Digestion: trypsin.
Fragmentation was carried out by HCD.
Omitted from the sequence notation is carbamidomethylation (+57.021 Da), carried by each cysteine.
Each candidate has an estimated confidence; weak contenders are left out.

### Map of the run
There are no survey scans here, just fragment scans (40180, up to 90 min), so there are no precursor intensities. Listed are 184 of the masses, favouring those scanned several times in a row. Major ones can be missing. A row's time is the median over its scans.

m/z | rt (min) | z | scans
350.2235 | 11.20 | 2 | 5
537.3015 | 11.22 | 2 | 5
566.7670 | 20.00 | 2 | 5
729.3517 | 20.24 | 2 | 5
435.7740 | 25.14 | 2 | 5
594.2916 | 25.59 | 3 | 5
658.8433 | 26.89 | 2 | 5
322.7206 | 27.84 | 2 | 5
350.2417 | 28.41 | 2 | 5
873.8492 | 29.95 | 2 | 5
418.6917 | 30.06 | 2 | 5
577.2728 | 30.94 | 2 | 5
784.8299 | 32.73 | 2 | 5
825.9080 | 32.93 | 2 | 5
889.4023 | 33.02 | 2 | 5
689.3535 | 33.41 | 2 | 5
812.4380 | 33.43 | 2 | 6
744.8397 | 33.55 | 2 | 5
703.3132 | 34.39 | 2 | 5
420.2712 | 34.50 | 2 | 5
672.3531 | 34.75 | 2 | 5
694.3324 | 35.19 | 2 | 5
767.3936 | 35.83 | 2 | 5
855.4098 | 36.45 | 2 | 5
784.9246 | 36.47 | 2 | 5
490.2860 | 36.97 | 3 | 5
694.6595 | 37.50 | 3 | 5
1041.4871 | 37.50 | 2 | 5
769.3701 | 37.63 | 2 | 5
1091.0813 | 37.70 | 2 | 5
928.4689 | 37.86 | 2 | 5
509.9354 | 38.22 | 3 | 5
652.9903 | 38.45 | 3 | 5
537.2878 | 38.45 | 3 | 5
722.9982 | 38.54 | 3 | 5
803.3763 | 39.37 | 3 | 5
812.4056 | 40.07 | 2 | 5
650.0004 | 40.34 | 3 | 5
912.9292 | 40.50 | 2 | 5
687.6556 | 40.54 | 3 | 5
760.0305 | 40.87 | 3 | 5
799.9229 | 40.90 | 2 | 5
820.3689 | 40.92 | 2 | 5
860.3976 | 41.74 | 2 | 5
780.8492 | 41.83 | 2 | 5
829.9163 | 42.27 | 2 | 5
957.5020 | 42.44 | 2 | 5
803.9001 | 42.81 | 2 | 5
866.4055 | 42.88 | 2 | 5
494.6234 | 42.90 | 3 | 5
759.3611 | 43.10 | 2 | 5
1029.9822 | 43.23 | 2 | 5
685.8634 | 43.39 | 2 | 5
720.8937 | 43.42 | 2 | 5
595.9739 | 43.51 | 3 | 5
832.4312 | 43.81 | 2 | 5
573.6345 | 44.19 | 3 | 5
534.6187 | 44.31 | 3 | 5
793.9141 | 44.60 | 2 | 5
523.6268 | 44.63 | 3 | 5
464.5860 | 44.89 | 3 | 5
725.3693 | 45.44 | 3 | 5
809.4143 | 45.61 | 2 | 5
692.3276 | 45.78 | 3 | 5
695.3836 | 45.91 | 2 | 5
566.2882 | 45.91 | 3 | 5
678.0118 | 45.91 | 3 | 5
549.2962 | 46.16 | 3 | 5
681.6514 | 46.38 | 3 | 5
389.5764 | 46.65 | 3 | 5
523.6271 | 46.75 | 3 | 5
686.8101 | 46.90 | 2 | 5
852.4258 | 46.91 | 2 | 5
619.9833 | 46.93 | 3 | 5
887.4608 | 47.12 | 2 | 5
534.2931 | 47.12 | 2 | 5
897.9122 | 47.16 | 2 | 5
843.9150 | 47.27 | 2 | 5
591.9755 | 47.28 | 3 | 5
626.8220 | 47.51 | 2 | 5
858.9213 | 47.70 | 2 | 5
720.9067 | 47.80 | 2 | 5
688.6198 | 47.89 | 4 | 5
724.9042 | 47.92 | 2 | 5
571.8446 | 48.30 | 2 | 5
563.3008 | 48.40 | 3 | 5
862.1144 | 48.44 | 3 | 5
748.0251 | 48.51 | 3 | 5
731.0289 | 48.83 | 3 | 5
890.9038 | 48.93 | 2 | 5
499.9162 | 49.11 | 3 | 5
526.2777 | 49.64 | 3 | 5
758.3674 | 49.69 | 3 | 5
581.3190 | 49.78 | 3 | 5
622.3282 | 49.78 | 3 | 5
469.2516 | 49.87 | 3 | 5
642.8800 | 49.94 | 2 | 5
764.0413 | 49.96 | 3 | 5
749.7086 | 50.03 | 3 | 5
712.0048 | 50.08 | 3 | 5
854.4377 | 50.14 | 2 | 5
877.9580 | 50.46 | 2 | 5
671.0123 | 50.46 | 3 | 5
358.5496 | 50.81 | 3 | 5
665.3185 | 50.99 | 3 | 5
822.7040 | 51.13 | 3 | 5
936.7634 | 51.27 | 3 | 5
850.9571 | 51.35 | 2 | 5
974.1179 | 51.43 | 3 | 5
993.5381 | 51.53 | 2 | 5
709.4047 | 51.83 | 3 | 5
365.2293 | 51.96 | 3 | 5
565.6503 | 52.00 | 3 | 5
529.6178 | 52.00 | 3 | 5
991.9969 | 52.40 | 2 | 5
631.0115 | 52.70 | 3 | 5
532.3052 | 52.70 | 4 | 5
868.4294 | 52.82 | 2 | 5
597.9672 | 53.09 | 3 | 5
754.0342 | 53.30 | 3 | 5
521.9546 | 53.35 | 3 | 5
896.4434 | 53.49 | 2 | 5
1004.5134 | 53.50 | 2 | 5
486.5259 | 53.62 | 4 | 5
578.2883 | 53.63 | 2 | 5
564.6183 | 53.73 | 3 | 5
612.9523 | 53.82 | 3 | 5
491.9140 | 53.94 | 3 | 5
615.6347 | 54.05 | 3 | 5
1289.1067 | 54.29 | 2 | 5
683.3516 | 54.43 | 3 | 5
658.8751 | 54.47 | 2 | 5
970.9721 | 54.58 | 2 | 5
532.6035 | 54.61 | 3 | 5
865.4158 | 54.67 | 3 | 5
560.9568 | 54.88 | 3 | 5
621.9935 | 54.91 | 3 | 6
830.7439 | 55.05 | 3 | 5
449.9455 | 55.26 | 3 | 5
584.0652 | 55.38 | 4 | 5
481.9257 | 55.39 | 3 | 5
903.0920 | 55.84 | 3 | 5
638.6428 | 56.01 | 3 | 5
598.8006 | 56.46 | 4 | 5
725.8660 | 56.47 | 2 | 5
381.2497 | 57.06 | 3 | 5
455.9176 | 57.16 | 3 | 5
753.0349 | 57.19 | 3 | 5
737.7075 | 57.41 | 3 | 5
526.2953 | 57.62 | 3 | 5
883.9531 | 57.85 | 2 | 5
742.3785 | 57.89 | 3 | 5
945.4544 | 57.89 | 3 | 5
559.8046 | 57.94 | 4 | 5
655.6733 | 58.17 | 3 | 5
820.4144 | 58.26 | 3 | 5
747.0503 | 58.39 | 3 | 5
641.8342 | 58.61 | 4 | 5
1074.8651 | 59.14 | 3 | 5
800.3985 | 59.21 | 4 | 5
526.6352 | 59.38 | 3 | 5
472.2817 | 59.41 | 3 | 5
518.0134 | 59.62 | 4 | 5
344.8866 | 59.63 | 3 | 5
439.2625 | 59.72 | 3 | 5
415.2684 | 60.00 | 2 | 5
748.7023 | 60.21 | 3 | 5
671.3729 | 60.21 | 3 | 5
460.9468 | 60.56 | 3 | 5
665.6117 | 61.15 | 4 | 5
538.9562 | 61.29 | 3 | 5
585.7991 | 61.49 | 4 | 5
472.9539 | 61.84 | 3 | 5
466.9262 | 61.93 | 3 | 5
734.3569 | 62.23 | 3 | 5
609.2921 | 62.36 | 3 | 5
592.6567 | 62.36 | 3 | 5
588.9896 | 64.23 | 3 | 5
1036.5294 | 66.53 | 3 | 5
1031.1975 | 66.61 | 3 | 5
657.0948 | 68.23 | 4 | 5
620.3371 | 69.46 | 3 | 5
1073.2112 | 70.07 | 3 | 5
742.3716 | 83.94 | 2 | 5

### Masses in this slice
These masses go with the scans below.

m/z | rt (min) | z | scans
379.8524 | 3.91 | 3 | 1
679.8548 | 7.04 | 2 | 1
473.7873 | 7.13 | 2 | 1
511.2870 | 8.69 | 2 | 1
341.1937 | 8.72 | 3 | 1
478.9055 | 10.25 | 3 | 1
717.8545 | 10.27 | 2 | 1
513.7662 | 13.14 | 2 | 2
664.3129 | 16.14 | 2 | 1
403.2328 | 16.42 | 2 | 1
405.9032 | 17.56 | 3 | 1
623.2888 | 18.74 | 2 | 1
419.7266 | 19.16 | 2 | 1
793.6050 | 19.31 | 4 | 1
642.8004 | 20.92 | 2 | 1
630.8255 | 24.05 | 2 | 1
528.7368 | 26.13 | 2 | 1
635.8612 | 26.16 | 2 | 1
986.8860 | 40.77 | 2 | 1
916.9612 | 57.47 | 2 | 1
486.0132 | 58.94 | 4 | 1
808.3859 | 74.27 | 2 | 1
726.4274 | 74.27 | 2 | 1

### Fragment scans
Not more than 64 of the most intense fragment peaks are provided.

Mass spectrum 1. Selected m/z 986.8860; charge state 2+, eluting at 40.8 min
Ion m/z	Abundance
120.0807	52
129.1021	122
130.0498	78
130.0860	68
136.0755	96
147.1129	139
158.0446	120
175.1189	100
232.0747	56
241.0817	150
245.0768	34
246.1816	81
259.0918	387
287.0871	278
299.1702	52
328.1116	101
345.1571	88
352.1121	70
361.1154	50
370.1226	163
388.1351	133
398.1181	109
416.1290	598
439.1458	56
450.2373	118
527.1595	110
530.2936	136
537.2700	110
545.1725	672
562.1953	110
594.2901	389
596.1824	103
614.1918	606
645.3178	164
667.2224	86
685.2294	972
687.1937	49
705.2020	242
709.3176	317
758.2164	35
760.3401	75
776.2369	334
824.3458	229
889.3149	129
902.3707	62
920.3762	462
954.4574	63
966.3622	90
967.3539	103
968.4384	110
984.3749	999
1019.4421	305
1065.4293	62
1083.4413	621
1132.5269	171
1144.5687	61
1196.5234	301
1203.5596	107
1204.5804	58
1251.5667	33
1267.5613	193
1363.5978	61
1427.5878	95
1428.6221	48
Assigned peaks: nothing assigned
Peptide call: none found

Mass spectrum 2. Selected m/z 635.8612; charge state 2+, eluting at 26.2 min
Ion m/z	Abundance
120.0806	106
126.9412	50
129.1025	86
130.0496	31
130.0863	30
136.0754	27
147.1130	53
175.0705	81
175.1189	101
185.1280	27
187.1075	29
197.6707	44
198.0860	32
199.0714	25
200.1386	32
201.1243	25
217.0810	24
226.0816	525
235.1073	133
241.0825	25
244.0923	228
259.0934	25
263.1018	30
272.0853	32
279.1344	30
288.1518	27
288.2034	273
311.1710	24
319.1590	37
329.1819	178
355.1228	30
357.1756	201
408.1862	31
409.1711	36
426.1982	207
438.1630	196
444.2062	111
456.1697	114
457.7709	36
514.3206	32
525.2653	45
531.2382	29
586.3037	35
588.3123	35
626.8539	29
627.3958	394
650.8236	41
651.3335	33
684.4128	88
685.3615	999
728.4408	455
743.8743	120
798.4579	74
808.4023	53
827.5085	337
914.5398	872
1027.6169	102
Assigned peaks:
b1	130.0496
y1	175.1189
int. SV	187.1075
int. LS	201.1243
b2-18	226.0816
b2	244.0923
y2	288.2034
a3	329.1819
b3	357.1756
b4-18	426.1982
b4	444.2062
y8^2+	457.7709
y9^2+	514.3206
b5-18	525.2653
parent-18^2+	626.8539
y5	627.3958
y6	728.4408
y7	827.5085
y8	914.5398
y9	1027.6169
Peptide call: [+42.0106]-SNLSVTPNKIR
Confidence in the match: 99%
Alternative assignments: none found

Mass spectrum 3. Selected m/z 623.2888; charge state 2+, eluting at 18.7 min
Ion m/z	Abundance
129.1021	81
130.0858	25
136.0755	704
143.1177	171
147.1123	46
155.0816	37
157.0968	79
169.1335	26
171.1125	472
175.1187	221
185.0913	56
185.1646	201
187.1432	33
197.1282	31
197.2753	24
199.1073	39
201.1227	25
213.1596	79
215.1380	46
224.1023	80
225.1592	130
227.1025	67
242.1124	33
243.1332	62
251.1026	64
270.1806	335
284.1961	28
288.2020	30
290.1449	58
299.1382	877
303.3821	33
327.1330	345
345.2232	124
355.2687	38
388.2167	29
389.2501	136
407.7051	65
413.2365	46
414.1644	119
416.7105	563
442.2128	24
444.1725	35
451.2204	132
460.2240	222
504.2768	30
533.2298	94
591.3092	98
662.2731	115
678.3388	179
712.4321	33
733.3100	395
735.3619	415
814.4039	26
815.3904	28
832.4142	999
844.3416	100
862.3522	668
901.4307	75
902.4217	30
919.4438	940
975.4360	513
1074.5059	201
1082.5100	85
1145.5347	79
Assigned peaks:
imm Y	136.0755
int. PG	155.0816
int. SP-28	157.0968
y1	175.1187
int. SP	185.0913
int. TL-28	187.1432
int. TL-18	197.1282
int. TL	215.1380
int. SPG-18	224.1023
int. SPG	242.1124
int. YS	251.1026
y2	288.2020
a2	299.1382
b2	327.1330
y3	389.2501
y8-18^2+	407.7051
b3	414.1644
y8^2+	416.7105
int. PGSSD	444.1725
y9-18^2+	451.2204
y9^2+	460.2240
y4	504.2768
y5	591.3092
y6	678.3388
y7	735.3619
y8-18	814.4039
y8-17	815.3904
y8	832.4142
y9-18	901.4307
y9-17	902.4217
y9	919.4438
y10	1082.5100
Peptide call: YYSPGSSDTLR
Confidence in the match: 99%
Alternative assignments: none found
Further peaks fit a co-eluting peptide: VAVIEAENEDR, 2+, precursor 622.81. Ions: b2 171.1125, b3 270.1806, y2 290.1449, y4 533.2298, y5 662.2731, y6 733.3100, y7 862.3522, y8 975.4360, y9 1074.5059, y10 1145.5347

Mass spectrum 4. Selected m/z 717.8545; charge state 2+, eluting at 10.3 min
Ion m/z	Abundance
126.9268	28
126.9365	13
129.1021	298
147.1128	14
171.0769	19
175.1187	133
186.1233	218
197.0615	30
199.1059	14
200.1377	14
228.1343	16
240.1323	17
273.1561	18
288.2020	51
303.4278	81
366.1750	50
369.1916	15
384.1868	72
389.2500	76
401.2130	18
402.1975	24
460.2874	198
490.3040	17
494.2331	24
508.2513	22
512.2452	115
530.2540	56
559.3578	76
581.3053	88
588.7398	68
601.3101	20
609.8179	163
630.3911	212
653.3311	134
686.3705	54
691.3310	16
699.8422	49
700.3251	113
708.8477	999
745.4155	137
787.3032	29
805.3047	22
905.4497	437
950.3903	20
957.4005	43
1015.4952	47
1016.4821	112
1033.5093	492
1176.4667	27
Assigned peaks:
y1	175.1187
int. GK	186.1233
int. SGK	273.1561
y2	288.2020
b4-18	384.1868
y3	389.2500
int. SGKQ	401.2130
b4	402.1975
y4	460.2874
y9-18^2+	508.2513
b5-18	512.2452
b5	530.2540
y5	559.3578
y10^2+	581.3053
y11^2+	609.8179
y6	630.3911
y12^2+	653.3311
parent-18^2+	708.8477
y7	745.4155
b7-18	787.3032
b7	805.3047
y8	905.4497
b9-18	957.4005
y9-18	1015.4952
y9-17	1016.4821
y9	1033.5093
Peptide call: ESGKQCDAVATLR
Confidence in the match: 99%
Alternative assignments: none found

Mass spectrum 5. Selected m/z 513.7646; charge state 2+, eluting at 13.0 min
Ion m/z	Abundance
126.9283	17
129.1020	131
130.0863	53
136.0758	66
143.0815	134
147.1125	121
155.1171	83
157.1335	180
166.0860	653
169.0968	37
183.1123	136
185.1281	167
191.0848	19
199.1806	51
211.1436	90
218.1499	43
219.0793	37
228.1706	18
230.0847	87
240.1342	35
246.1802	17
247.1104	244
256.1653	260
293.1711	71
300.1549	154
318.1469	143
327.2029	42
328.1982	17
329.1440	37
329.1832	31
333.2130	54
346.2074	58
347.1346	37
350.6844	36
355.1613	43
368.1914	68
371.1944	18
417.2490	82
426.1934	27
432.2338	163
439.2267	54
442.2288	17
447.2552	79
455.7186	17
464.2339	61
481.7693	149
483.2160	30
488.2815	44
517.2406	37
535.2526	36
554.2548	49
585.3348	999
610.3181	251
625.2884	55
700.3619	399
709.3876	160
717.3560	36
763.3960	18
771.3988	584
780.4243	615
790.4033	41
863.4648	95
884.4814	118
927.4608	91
Assigned peaks:
y1-18	129.1020
y1-17	130.0863
imm Y	136.0758
y1	147.1125
b2-64	183.1123
y2-18	228.1706
y2	246.1802
b2	247.1104
b3	318.1469
y3	333.2130
y8-64^2+	432.2338
y4	447.2552
y8-17^2+	455.7186
y8^2+	464.2339
parent-64^2+	481.7693
y5	610.3181
y6	709.3876
b7-64	717.3560
y7-17	763.3960
y7	780.4243
y8-64	863.4648
y8	927.4608
Peptide call: VM[+15.9949]AVYNSVK
Confidence in the match: 90%
Alternative assignments: none found
Further peaks fit a co-eluting peptide: AAIADPAAQAK, 2+, precursor 513.78. Ions: b2 143.0815, y2 218.1499, b3 256.1653, b4 327.2029, y3 346.2074, b5 442.2288, y5 488.2815, y6 585.3348, y7 700.3619, y8 771.3988, y9 884.4814

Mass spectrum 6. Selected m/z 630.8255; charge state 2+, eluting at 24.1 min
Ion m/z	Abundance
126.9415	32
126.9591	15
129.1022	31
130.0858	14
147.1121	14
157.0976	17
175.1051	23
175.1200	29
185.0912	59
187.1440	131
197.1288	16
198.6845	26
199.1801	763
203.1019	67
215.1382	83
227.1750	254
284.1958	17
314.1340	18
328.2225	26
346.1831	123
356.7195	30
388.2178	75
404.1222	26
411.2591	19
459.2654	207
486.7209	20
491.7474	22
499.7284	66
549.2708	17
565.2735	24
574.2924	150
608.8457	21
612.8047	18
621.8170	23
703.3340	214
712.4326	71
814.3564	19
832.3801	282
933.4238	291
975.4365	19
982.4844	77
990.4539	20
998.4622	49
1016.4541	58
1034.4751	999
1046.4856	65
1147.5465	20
Assigned peaks:
y1	175.1200
int. TT-18	185.0912
int. IT-28	187.1440
int. IT-18	197.1288
a2	199.1801
int. TT	203.1019
int. IT	215.1382
b2	227.1750
b3	328.2225
y4	346.1831
b4-18	411.2591
y5	459.2654
y11-18^2+	565.2735
y6	574.2924
parent-18^2+	621.8170
y7	703.3340
y8-18	814.3564
y8	832.3801
y9	933.4238
y10-18	1016.4541
y10	1034.4751
y11	1147.5465
Peptide call: LITTEEDIGGGR
Confidence in the match: 99%
Alternative assignments: none found

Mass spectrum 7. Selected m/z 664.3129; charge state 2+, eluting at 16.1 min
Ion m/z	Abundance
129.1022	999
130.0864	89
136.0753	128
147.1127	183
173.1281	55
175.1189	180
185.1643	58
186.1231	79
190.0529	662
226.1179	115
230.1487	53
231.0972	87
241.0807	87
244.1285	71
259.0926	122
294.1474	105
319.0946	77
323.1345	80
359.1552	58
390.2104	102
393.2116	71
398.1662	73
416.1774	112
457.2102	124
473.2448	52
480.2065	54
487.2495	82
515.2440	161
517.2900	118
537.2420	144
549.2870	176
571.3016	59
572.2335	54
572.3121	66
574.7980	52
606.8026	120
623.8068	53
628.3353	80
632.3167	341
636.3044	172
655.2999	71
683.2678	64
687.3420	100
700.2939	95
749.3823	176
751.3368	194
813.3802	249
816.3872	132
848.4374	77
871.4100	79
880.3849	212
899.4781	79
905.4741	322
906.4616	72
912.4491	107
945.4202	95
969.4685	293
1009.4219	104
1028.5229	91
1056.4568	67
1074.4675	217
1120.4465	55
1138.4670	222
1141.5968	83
Assigned peaks:
y1-18	129.1022
y1-17	130.0864
imm Y	136.0753
y1	147.1127
y2-64	230.1487
y2	294.1474
b3	359.1552
y3-64	393.2116
b4-18	398.1662
b4	416.1774
y3	457.2102
a5	487.2495
b5	515.2440
y9-64^2+	517.2900
y9^2+	549.2870
y4	572.2335
y10-64^2+	574.7980
y10^2+	606.8026
b6	628.3353
parent-64^2+	632.3167
parent-18^2+	655.2999
y5-17	683.2678
y5	700.2939
y6-64	749.3823
y6	813.3802
b8	871.4100
y8-64	905.4741
y7	912.4491
y8	969.4685
Peptide call: DDKGVIQDYM[+15.9949]K
Confidence in the match: 99%
Alternative assignments: none found

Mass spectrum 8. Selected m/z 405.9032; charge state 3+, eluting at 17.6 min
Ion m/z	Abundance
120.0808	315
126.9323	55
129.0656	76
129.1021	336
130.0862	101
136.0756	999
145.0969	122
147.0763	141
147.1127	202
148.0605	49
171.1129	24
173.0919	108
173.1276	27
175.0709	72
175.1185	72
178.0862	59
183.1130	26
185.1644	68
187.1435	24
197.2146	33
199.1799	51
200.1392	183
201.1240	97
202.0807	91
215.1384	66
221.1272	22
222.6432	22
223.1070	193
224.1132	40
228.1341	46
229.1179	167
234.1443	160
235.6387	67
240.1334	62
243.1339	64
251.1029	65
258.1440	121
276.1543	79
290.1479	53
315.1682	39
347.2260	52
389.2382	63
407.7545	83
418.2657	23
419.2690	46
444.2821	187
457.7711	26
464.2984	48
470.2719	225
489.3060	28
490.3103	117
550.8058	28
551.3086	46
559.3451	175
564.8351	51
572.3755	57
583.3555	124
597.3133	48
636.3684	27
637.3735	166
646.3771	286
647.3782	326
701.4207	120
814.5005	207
Assigned peaks:
y1-18	129.1021
y1-17	130.0862
a2	147.0763
y1	147.1127
b2	175.0709
y4^2+	222.6432
y2	234.1443
int. SNI	315.1682
y3	347.2260
y7^2+	407.7545
y4	444.2821
y8^2+	464.2984
y10^2+	564.8351
y5	572.3755
y6	701.4207
y7	814.5005
Peptide call: SSNILEKPLSK
Confidence in the match: 99%
Alternative assignments: none found

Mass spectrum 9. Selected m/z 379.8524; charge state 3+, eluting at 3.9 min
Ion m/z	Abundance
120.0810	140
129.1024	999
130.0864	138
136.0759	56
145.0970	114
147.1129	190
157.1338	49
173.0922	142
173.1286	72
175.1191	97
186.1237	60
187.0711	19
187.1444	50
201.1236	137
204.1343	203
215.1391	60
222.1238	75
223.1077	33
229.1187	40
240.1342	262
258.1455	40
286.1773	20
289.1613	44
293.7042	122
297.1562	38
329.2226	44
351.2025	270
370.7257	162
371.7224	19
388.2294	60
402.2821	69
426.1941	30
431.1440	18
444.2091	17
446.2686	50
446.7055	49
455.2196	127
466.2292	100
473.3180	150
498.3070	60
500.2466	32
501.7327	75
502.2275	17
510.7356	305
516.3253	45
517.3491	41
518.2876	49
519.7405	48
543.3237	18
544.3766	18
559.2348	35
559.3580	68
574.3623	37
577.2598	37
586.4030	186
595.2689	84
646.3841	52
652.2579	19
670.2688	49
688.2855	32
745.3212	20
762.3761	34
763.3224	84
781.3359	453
Assigned peaks:
imm F	120.0810
y1-18	129.1024
y1-17	130.0864
y1	147.1129
y2-18	186.1237
a2	201.1236
y2	204.1343
b2	229.1187
y3	351.2025
int. GEED	431.1440
int. EKGE	444.2091
y8-17^2+	446.7055
y8^2+	455.2196
y4	466.2292
y9-18^2+	510.7356
y9^2+	519.7405
y5-18	577.2598
y5	595.2689
y7-18	763.3224
y7	781.3359
Peptide call: VEKGEEDFGK
Confidence in the match: 99%
Alternative assignments: none found

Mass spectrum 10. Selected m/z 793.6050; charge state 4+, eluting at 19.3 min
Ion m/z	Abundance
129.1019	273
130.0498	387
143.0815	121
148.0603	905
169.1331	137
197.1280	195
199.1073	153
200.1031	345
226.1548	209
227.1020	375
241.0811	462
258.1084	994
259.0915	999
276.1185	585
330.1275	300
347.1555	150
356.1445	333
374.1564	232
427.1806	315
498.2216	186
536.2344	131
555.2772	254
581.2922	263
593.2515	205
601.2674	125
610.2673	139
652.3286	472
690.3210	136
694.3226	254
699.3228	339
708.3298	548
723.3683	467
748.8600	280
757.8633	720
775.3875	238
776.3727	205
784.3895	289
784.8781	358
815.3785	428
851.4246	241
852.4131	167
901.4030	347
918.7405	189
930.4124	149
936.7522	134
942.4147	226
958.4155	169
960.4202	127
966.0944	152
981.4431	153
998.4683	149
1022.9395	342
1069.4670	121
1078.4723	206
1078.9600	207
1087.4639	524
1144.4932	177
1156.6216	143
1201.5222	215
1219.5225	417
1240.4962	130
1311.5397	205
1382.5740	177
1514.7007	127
Assigned peaks:
y1-18	130.0498
int. AA	143.0815
y1	148.0603
int. PV-28	169.1331
int. PV	197.1280
int. TP	199.1073
int. AQ	200.1031
int. PK	226.1548
int. EP	227.1020
y2-18	258.1084
y2-17	259.0915
y2	276.1185
y3-17	330.1275
y3	347.1555
int. EEP	356.1445
int. PEEA	427.1806
int. PEEAA	498.2216
int. PKPEE	581.2922
b16^3+	601.2674
b10^2+	610.2673
int. PKPEEA	652.3286
b12-18^2+	699.3228
b12^2+	708.3298
b13-18^2+	748.8600
b13^2+	757.8633
b14^2+	815.3785
b16^2+	901.4030
b25^3+	918.7405
b26^3+	942.4147
b18^2+	958.4155
b27^3+	966.0944
y9-17	981.4431
y9	998.4683
b19^2+	1022.9395
b20-18^2+	1078.4723
b20-17^2+	1078.9600
b20^2+	1087.4639
b10-18	1201.5222
b10	1219.5225
b13	1514.7007
Peptide call: ESEEKKEEETPVVN[+0.9840]GDGGEEPKPEEAAQE
Confidence in the match: 85%
Alternative assignments: none found

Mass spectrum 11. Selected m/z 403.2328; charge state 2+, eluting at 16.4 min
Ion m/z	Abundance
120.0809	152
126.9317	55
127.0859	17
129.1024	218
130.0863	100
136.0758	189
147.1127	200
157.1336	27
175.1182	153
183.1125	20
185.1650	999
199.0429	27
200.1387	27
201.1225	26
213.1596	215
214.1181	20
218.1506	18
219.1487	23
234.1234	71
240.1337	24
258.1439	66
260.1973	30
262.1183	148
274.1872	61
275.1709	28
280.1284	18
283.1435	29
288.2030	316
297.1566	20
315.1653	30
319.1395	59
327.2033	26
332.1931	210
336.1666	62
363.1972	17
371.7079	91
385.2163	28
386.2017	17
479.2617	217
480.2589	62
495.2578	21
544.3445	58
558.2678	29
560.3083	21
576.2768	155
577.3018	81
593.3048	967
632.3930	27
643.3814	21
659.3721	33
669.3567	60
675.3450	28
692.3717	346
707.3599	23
Assigned peaks:
imm F	120.0809
y1-18	129.1024
y1-17	130.0863
y1	147.1127
a2	185.1650
b2	213.1596
int. VN	214.1181
int. NF-28	234.1234
y4^2+	240.1337
y2-17	258.1439
int. NF	262.1183
y2	275.1709
y5^2+	297.1566
y3-17	315.1653
int. NFG	319.1395
b3	327.2033
y3	332.1931
y4	479.2617
y5-17	576.2768
y5	593.3048
y6-17	675.3450
y6	692.3717
Peptide call: LVNFGQK
Confidence in the match: 50%
Alternative assignments: IVNFGQK (50%)
The I/L forms fit the peaks equally well.

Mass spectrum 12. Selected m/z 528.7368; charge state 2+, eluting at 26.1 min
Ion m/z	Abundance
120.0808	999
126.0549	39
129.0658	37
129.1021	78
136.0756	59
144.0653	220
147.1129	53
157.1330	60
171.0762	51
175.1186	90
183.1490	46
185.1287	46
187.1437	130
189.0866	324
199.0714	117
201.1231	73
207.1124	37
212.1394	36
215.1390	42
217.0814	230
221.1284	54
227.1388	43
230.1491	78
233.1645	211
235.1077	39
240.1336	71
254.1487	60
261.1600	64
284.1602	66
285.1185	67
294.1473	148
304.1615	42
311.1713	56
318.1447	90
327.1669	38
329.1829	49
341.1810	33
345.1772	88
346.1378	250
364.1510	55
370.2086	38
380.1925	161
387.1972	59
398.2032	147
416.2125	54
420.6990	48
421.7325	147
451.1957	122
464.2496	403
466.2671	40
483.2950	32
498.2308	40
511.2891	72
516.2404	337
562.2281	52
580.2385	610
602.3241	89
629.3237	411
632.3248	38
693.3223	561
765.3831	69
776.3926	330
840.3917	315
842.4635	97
Assigned peaks:
imm F	120.0808
y1	175.1186
a2	189.0866
b2-18	199.0714
b2	217.0814
int. FL-28	233.1645
int. FL	261.1600
y2	304.1615
b3-18	346.1378
b3	364.1510
y3-64	387.1972
y6^2+	420.6990
y3	451.1957
y4-64	516.2404
y4-18	562.2281
y4	580.2385
y5-64	629.3237
y5	693.3223
y6-64	776.3926
y6	840.3917
Peptide call: DTFLEM[+15.9949]ER
Confidence in the match: 99%
Alternative assignments: none found

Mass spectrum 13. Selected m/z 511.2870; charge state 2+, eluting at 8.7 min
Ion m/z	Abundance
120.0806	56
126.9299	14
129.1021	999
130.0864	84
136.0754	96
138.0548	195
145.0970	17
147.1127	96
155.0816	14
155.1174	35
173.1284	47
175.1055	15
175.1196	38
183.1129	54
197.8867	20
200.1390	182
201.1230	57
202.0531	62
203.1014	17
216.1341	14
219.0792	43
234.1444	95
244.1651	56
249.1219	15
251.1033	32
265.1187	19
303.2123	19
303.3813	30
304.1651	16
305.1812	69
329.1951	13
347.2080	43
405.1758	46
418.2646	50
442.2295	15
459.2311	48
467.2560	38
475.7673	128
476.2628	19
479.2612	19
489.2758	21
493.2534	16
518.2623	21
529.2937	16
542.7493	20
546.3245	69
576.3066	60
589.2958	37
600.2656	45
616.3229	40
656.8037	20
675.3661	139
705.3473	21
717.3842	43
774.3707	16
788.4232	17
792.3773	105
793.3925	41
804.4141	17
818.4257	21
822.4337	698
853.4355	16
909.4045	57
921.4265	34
Assigned peaks:
imm F	120.0806
y1-18	129.1021
y1-17	130.0864
y1	147.1127
b2-17	183.1129
b2	200.1390
y4-17^2+	201.1230
y2-18	216.1341
y2	234.1444
y3	305.1812
b3-18	329.1951
b3	347.2080
int. FEQ	405.1758
y4	418.2646
int. EQLA	442.2295
y8-17^2+	467.2560
y8^2+	475.7673
int. FEQL	518.2623
y5-17	529.2937
y5	546.3245
y6	675.3661
b7	788.4232
y7	822.4337
Peptide call: AKFEQLASK
Confidence in the match: 99%
Alternative assignments: none found
Further peaks fit a co-eluting peptide: AM[+15.9949]LDYESESGEKR, 3+, precursor 510.90. Ions: y1 175.1196, b2 219.0792, y2 303.2123, y4 489.2758, y5 576.3066, y6 705.3473, y7 792.3773, y8 921.4265

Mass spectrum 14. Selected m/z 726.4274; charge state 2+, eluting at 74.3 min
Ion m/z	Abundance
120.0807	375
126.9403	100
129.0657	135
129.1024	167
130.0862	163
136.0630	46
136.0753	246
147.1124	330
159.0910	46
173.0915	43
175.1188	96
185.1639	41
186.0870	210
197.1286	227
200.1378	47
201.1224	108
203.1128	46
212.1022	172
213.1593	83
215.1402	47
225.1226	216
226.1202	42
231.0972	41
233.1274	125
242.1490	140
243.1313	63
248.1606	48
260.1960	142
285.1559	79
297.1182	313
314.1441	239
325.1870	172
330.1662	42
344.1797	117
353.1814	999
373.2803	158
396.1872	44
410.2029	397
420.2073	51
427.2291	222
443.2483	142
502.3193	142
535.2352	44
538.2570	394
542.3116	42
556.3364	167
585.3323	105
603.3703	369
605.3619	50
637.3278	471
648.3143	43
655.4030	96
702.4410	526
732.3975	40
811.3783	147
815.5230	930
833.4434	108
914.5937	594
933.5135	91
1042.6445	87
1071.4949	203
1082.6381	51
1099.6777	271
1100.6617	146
Assigned peaks:
y1-18	129.1024
y1-17	130.0862
y1	147.1124
int. VI-28	185.1639
int. QG	186.0870
a2	197.1286
int. VT	201.1224
int. VI	213.1593
int. EL-28	215.1402
b2	225.1226
int. TE	231.0972
int. LQ	242.1490
int. EL	243.1313
y2	260.1960
int. GQV	285.1559
int. QGQ	314.1441
a3	325.1870
int. VTE	330.1662
int. TEL	344.1797
b3	353.1814
y3	373.2803
b4	410.2029
int. LQGQ	427.2291
int. IVTE	443.2483
y4	502.3193
b5	538.2570
y5	603.3703
y11-18^2+	605.3619
b6	637.3278
y6	702.4410
b7-18	732.3975
y7	815.5230
y8	914.5937
b9-17	933.5135
y9	1042.6445
y10-17	1082.6381
y10	1099.6777
Peptide call: [-17.0265]-QLQGQVIVTELIK
Confidence in the match: 99%
Alternative assignments: none found

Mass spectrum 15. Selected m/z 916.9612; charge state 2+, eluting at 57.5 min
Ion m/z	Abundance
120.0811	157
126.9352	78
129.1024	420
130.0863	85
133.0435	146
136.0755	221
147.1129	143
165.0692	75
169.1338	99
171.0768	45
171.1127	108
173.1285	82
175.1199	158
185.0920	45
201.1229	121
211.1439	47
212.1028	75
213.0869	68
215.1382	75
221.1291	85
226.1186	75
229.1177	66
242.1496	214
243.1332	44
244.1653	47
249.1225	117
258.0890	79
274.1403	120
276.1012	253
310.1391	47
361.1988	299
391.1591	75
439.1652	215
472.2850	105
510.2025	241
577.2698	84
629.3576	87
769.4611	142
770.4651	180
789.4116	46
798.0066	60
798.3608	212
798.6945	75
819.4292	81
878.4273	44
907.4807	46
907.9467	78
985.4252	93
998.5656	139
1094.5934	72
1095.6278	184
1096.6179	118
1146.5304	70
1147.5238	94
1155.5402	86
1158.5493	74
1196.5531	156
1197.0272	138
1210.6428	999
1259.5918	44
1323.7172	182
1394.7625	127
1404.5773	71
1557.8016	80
Assigned peaks:
imm Y	136.0755
y1	175.1199
b2-64	212.1028
int. GPA	226.1186
b2-18	258.0890
b2	276.1012
b3	439.1652
b4	510.2025
y10	998.5656
y12	1210.6428
y13	1323.7172
y14	1394.7625
Peptide call: M[+15.9949]QYALPDGSILEVGPAR
Confidence in the match: 90%
Alternative assignments: none found

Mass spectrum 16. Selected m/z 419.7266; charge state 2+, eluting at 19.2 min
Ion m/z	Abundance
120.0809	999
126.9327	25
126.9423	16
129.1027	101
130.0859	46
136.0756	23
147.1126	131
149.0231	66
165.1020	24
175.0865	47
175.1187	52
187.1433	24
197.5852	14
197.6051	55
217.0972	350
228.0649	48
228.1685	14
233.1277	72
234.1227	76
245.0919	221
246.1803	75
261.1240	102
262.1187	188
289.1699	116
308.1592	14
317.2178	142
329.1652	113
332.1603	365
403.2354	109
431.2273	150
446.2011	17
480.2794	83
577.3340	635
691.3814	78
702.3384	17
Assigned peaks:
imm F	120.0809
y1-18	129.1027
y1-17	130.0859
imm Y	136.0756
y1	147.1126
y2-18	228.1685
int. PY-28	233.1277
a2	234.1227
b2-17	245.0919
y2	246.1803
int. PY	261.1240
b2	262.1187
y5^2+	289.1699
y3	317.2178
int. PYA	332.1603
int. PYAV	431.2273
int. NPYA	446.2011
y4	480.2794
y5	577.3340
y6	691.3814
Peptide call: FNPYAVK
Confidence in the match: 99%
Alternative assignments: none found

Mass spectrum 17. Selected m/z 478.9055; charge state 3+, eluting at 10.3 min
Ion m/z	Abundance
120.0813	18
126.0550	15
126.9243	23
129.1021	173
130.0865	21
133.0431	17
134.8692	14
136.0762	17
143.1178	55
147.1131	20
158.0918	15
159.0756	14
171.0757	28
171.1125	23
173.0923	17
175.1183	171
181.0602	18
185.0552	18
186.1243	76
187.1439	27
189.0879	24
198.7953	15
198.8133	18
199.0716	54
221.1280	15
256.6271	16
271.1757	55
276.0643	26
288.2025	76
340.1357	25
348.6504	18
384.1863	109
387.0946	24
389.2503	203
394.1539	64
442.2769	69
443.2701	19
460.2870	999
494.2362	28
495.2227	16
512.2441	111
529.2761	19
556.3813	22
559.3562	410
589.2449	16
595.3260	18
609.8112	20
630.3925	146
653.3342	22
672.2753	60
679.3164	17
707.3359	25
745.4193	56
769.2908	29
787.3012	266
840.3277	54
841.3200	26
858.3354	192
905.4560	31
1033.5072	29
Same neutral mass as scan 4, at another charge and at about the same time. The peaks in common include that scan's y4, y5, y6, y7, y8, y9, y11^2+ and y12^2+.
Assigned peaks:
imm C(cam)	133.0431
int. AV-28	143.1178
y1-17	158.0918
int. AV	171.1125
int. AT	173.0923
y1	175.1183
y3-18^2+	186.1243
a2	189.0879
b2-18	199.0716
b5-18^2+	256.6271
y2-17	271.1757
int. CD	276.0643
y2	288.2025
b4-18	384.1863
y3	389.2503
b7-18^2+	394.1539
y4-18	442.2769
y4	460.2870
b5-18	512.2441
y5	559.3562
y11^2+	609.8112
y6	630.3925
y12^2+	653.3342
b6-18	672.2753
y7	745.4193
b7-18	787.3012
b8-18	858.3354
y8	905.4560
y9	1033.5072
Peptide call: ESGKQCDAVATLR
Confidence in the match: 99%
Alternative assignments: none found

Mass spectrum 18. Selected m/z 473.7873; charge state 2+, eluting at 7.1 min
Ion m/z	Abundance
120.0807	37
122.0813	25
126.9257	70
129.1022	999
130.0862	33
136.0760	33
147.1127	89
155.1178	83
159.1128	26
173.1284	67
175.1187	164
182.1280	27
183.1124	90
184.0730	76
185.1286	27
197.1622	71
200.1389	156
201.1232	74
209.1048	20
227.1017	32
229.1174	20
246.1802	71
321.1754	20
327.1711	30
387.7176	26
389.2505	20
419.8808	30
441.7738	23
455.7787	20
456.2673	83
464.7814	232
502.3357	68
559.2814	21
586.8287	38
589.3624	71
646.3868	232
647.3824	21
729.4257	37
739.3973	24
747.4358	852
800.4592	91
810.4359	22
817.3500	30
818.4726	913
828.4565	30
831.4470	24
Assigned peaks:
int. SL-28	173.1284
y1	175.1187
b2-18	182.1280
b2-17	183.1124
b2	200.1389
int. SL	201.1232
y3	389.2505
parent-18^2+	464.7814
y4	502.3357
y5	589.3624
y6	646.3868
y7-18	729.4257
y7	747.4358
y8-18	800.4592
y8	818.4726
Peptide call: KATGSLLTR
Confidence in the match: 99%
Alternative assignments: none found

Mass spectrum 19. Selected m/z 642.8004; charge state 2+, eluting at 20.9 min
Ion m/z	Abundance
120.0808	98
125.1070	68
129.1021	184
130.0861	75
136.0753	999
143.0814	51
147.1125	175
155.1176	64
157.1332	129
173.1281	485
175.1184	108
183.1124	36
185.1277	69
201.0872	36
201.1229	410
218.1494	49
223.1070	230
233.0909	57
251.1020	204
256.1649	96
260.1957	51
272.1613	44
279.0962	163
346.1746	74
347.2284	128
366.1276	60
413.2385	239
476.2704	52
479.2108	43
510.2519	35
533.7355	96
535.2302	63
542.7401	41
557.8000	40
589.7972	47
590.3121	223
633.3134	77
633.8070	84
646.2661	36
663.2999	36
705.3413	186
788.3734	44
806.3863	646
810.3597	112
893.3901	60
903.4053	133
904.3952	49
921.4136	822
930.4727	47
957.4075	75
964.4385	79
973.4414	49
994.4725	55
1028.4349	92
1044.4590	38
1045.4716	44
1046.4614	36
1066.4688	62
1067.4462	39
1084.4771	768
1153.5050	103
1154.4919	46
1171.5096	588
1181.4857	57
Assigned peaks:
y1-18	129.1021
y1-17	130.0861
imm Y	136.0753
y1	147.1125
a2	173.1281
b2-18	183.1124
b2	201.1229
int. SY-28	223.1070
int. SY-18	233.0909
int. SY	251.1020
y2	260.1957
int. YD	279.0962
b3-18	346.1746
y3	347.2284
int. SYD	366.1276
y4	476.2704
b4	479.2108
y9-18^2+	533.7355
y9^2+	542.7401
y5	590.3121
y6	705.3413
y7-18	788.3734
y7	806.3863
y8-18	903.4053
y8-17	904.3952
y8	921.4136
y9-18	1066.4688
y9-17	1067.4462
y9	1084.4771
y10-18	1153.5050
y10-17	1154.4919
y10	1171.5096
Peptide call: LSYDTDNESLK
Confidence in the match: 99%
Alternative assignments: none found

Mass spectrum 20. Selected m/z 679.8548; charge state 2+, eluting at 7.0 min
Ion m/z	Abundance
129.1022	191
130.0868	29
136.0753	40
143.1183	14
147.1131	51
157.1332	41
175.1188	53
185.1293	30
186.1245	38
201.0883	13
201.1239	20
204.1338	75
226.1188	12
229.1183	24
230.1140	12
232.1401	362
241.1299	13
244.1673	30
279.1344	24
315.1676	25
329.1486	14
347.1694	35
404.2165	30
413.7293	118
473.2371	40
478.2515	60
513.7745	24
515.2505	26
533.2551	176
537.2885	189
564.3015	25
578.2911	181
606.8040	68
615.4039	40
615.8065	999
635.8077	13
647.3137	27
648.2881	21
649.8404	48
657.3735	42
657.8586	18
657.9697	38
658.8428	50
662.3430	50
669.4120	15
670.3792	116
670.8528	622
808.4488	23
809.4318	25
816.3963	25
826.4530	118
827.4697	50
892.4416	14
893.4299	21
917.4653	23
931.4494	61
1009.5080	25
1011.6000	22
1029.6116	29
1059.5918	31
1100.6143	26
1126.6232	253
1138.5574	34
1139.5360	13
Assigned peaks:
y1-18	129.1022
y1-17	130.0868
a2	143.1183
y1	147.1131
y2-18	186.1245
y2	204.1338
y3-18	315.1676
y4	404.2165
b7^2+	413.7293
b8^2+	478.2515
b9^2+	513.7745
y5-18	515.2505
y5	533.2551
y9^2+	537.2885
b10^2+	578.2911
b11^2+	606.8040
y6	648.2881
parent-18^2+	670.8528
b7-18	808.4488
b7-17	809.4318
b7	826.4530
y8	917.4653
b9-17	1009.5080
b10-17	1138.5574
Peptide call: VADRLRDEAEGK
Confidence in the match: 99%
Alternative assignments: none found

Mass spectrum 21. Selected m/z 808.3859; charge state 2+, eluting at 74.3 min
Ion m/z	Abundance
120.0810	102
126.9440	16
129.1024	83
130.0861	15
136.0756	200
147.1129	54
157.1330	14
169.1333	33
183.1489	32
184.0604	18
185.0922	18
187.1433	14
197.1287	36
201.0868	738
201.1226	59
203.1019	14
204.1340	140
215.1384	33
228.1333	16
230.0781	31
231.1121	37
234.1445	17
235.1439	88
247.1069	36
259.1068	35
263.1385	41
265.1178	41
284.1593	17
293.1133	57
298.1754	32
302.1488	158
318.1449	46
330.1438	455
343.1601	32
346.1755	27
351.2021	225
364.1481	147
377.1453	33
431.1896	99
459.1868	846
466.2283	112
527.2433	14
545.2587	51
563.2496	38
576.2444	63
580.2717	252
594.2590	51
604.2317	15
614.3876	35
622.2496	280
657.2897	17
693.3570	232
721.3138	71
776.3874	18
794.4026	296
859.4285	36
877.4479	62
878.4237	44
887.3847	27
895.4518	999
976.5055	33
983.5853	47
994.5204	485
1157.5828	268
Assigned peaks:
imm F	120.0810
y1-18	129.1024
y1-17	130.0861
imm Y	136.0756
y1	147.1129
int. TT-18	185.0922
int. TL-28	187.1433
int. TL-18	197.1287
int. AE	201.0868
int. VT	201.1226
int. TT	203.1019
y2	204.1340
int. TL	215.1384
int. LN	228.1333
int. ND	230.0781
a2	231.1121
int. YV-28	235.1439
b2	259.1068
int. YV	263.1385
int. EY-28	265.1178
int. EY	293.1133
a3	302.1488
b3	330.1438
int. LND	343.1601
y3	351.2021
int. AEY	364.1481
int. NDF	377.1453
a4	431.1896
b4	459.1868
y4	466.2283
y5-17	563.2496
y5	580.2717
a5	594.2590
b5	622.2496
y6	693.3570
b6	721.3138
y7-18	776.3874
y7	794.4026
y8-18	877.4479
y8-17	878.4237
y8	895.4518
y9-18	976.5055
y9	994.5204
y10	1157.5828
Peptide call: [-17.0265]-QFAEYVTTLNDFGK
Confidence in the match: 99%
Alternative assignments: none found

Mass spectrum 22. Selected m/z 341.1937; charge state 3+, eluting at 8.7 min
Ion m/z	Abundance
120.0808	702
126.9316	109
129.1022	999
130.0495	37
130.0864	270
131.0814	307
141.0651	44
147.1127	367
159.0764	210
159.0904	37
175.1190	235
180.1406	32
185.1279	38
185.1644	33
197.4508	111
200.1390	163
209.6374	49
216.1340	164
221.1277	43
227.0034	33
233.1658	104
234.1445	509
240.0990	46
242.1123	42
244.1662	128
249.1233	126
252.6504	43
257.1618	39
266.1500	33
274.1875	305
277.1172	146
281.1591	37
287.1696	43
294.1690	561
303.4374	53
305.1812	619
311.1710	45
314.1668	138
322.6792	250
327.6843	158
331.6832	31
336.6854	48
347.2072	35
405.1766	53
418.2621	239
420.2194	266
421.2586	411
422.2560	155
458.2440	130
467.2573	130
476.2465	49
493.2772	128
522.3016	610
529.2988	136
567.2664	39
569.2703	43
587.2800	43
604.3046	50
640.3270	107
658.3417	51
Same neutral mass as scan 13, at another charge and at about the same time. The peaks in common include scan 13's b2, b3, y1, y2, y3 and y4.
Assigned peaks:
imm F	120.0808
y1-18	129.1022
y1-17	130.0864
y1	147.1127
b2	200.1390
y4^2+	209.6374
y2-18	216.1340
y2	234.1445
y3-18	287.1696
y3	305.1812
b3	347.2072
int. FEQ	405.1766
y4	418.2621
b4-18	458.2440
y8-17^2+	467.2573
b4	476.2465
y5-17	529.2988
b5-17	587.2800
b5	604.3046
y6-17	658.3417
Peptide call: AKFEQLASK
Confidence in the match: 99%
Alternative assignments: none found

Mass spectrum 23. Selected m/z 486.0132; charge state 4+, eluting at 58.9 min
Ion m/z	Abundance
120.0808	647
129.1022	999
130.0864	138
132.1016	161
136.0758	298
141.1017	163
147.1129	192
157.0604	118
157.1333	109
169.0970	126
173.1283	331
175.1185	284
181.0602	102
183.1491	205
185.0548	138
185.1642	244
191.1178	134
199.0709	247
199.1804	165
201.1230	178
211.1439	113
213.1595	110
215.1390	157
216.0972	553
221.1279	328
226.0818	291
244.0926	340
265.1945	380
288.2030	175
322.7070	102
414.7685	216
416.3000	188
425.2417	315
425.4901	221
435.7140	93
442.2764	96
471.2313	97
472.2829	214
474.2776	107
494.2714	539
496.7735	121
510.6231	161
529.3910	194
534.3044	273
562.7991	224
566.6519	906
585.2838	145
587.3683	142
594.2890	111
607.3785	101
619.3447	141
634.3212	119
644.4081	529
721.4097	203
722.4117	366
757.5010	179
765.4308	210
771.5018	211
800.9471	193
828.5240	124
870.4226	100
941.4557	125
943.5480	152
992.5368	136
Assigned peaks:
y1	175.1185
a2	216.0972
b2-18	226.0818
b2	244.0926
y4^2+	265.1945
y2	288.2030
y5^2+	322.7070
y7^2+	414.7685
y3	416.3000
y15^4+	425.2417
y15^4+ isotope	425.4901
y8^2+	472.2829
y13^3+	510.6231
y14^3+	534.3044
y15^3+	566.6519
y5	644.4081
y6	757.5010
y13^2+	765.4308
y14^2+	800.9471
y7	828.5240
y8	943.5480
Peptide call: NEPASKEELDALDLKLR
Confidence in the match: 99%
Alternative assignments: none found

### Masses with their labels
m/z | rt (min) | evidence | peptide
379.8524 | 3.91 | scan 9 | VEKGEEDFGK
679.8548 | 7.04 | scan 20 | VADRLRDEAEGK
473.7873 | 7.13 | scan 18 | KATGSLLTR
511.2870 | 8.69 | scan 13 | AKFEQLASK
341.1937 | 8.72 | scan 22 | AKFEQLASK
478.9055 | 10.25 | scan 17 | ESGKQCDAVATLR
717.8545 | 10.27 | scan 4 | ESGKQCDAVATLR
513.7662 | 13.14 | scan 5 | VM[+15.9949]AVYNSVK
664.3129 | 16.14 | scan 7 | DDKGVIQDYM[+15.9949]K
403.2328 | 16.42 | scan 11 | LVNFGQK (I or L uncertain)
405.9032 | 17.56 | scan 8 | SSNILEKPLSK
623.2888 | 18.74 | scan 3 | YYSPGSSDTLR
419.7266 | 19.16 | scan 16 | FNPYAVK
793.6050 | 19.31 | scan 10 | ESEEKKEEETPVVN[+0.9840]GDGGEEPKPEEAAQE
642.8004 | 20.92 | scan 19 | LSYDTDNESLK
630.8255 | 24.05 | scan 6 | LITTEEDIGGGR
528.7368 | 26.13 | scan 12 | DTFLEM[+15.9949]ER
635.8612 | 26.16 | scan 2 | [+42.0106]-SNLSVTPNKIR
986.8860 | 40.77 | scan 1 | unknown
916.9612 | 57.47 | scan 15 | M[+15.9949]QYALPDGSILEVGPAR
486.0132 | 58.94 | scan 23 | NEPASKEELDALDLKLR
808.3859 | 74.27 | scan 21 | [-17.0265]-QFAEYVTTLNDFGK
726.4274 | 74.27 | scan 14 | [-17.0265]-QLQGQVIVTELIK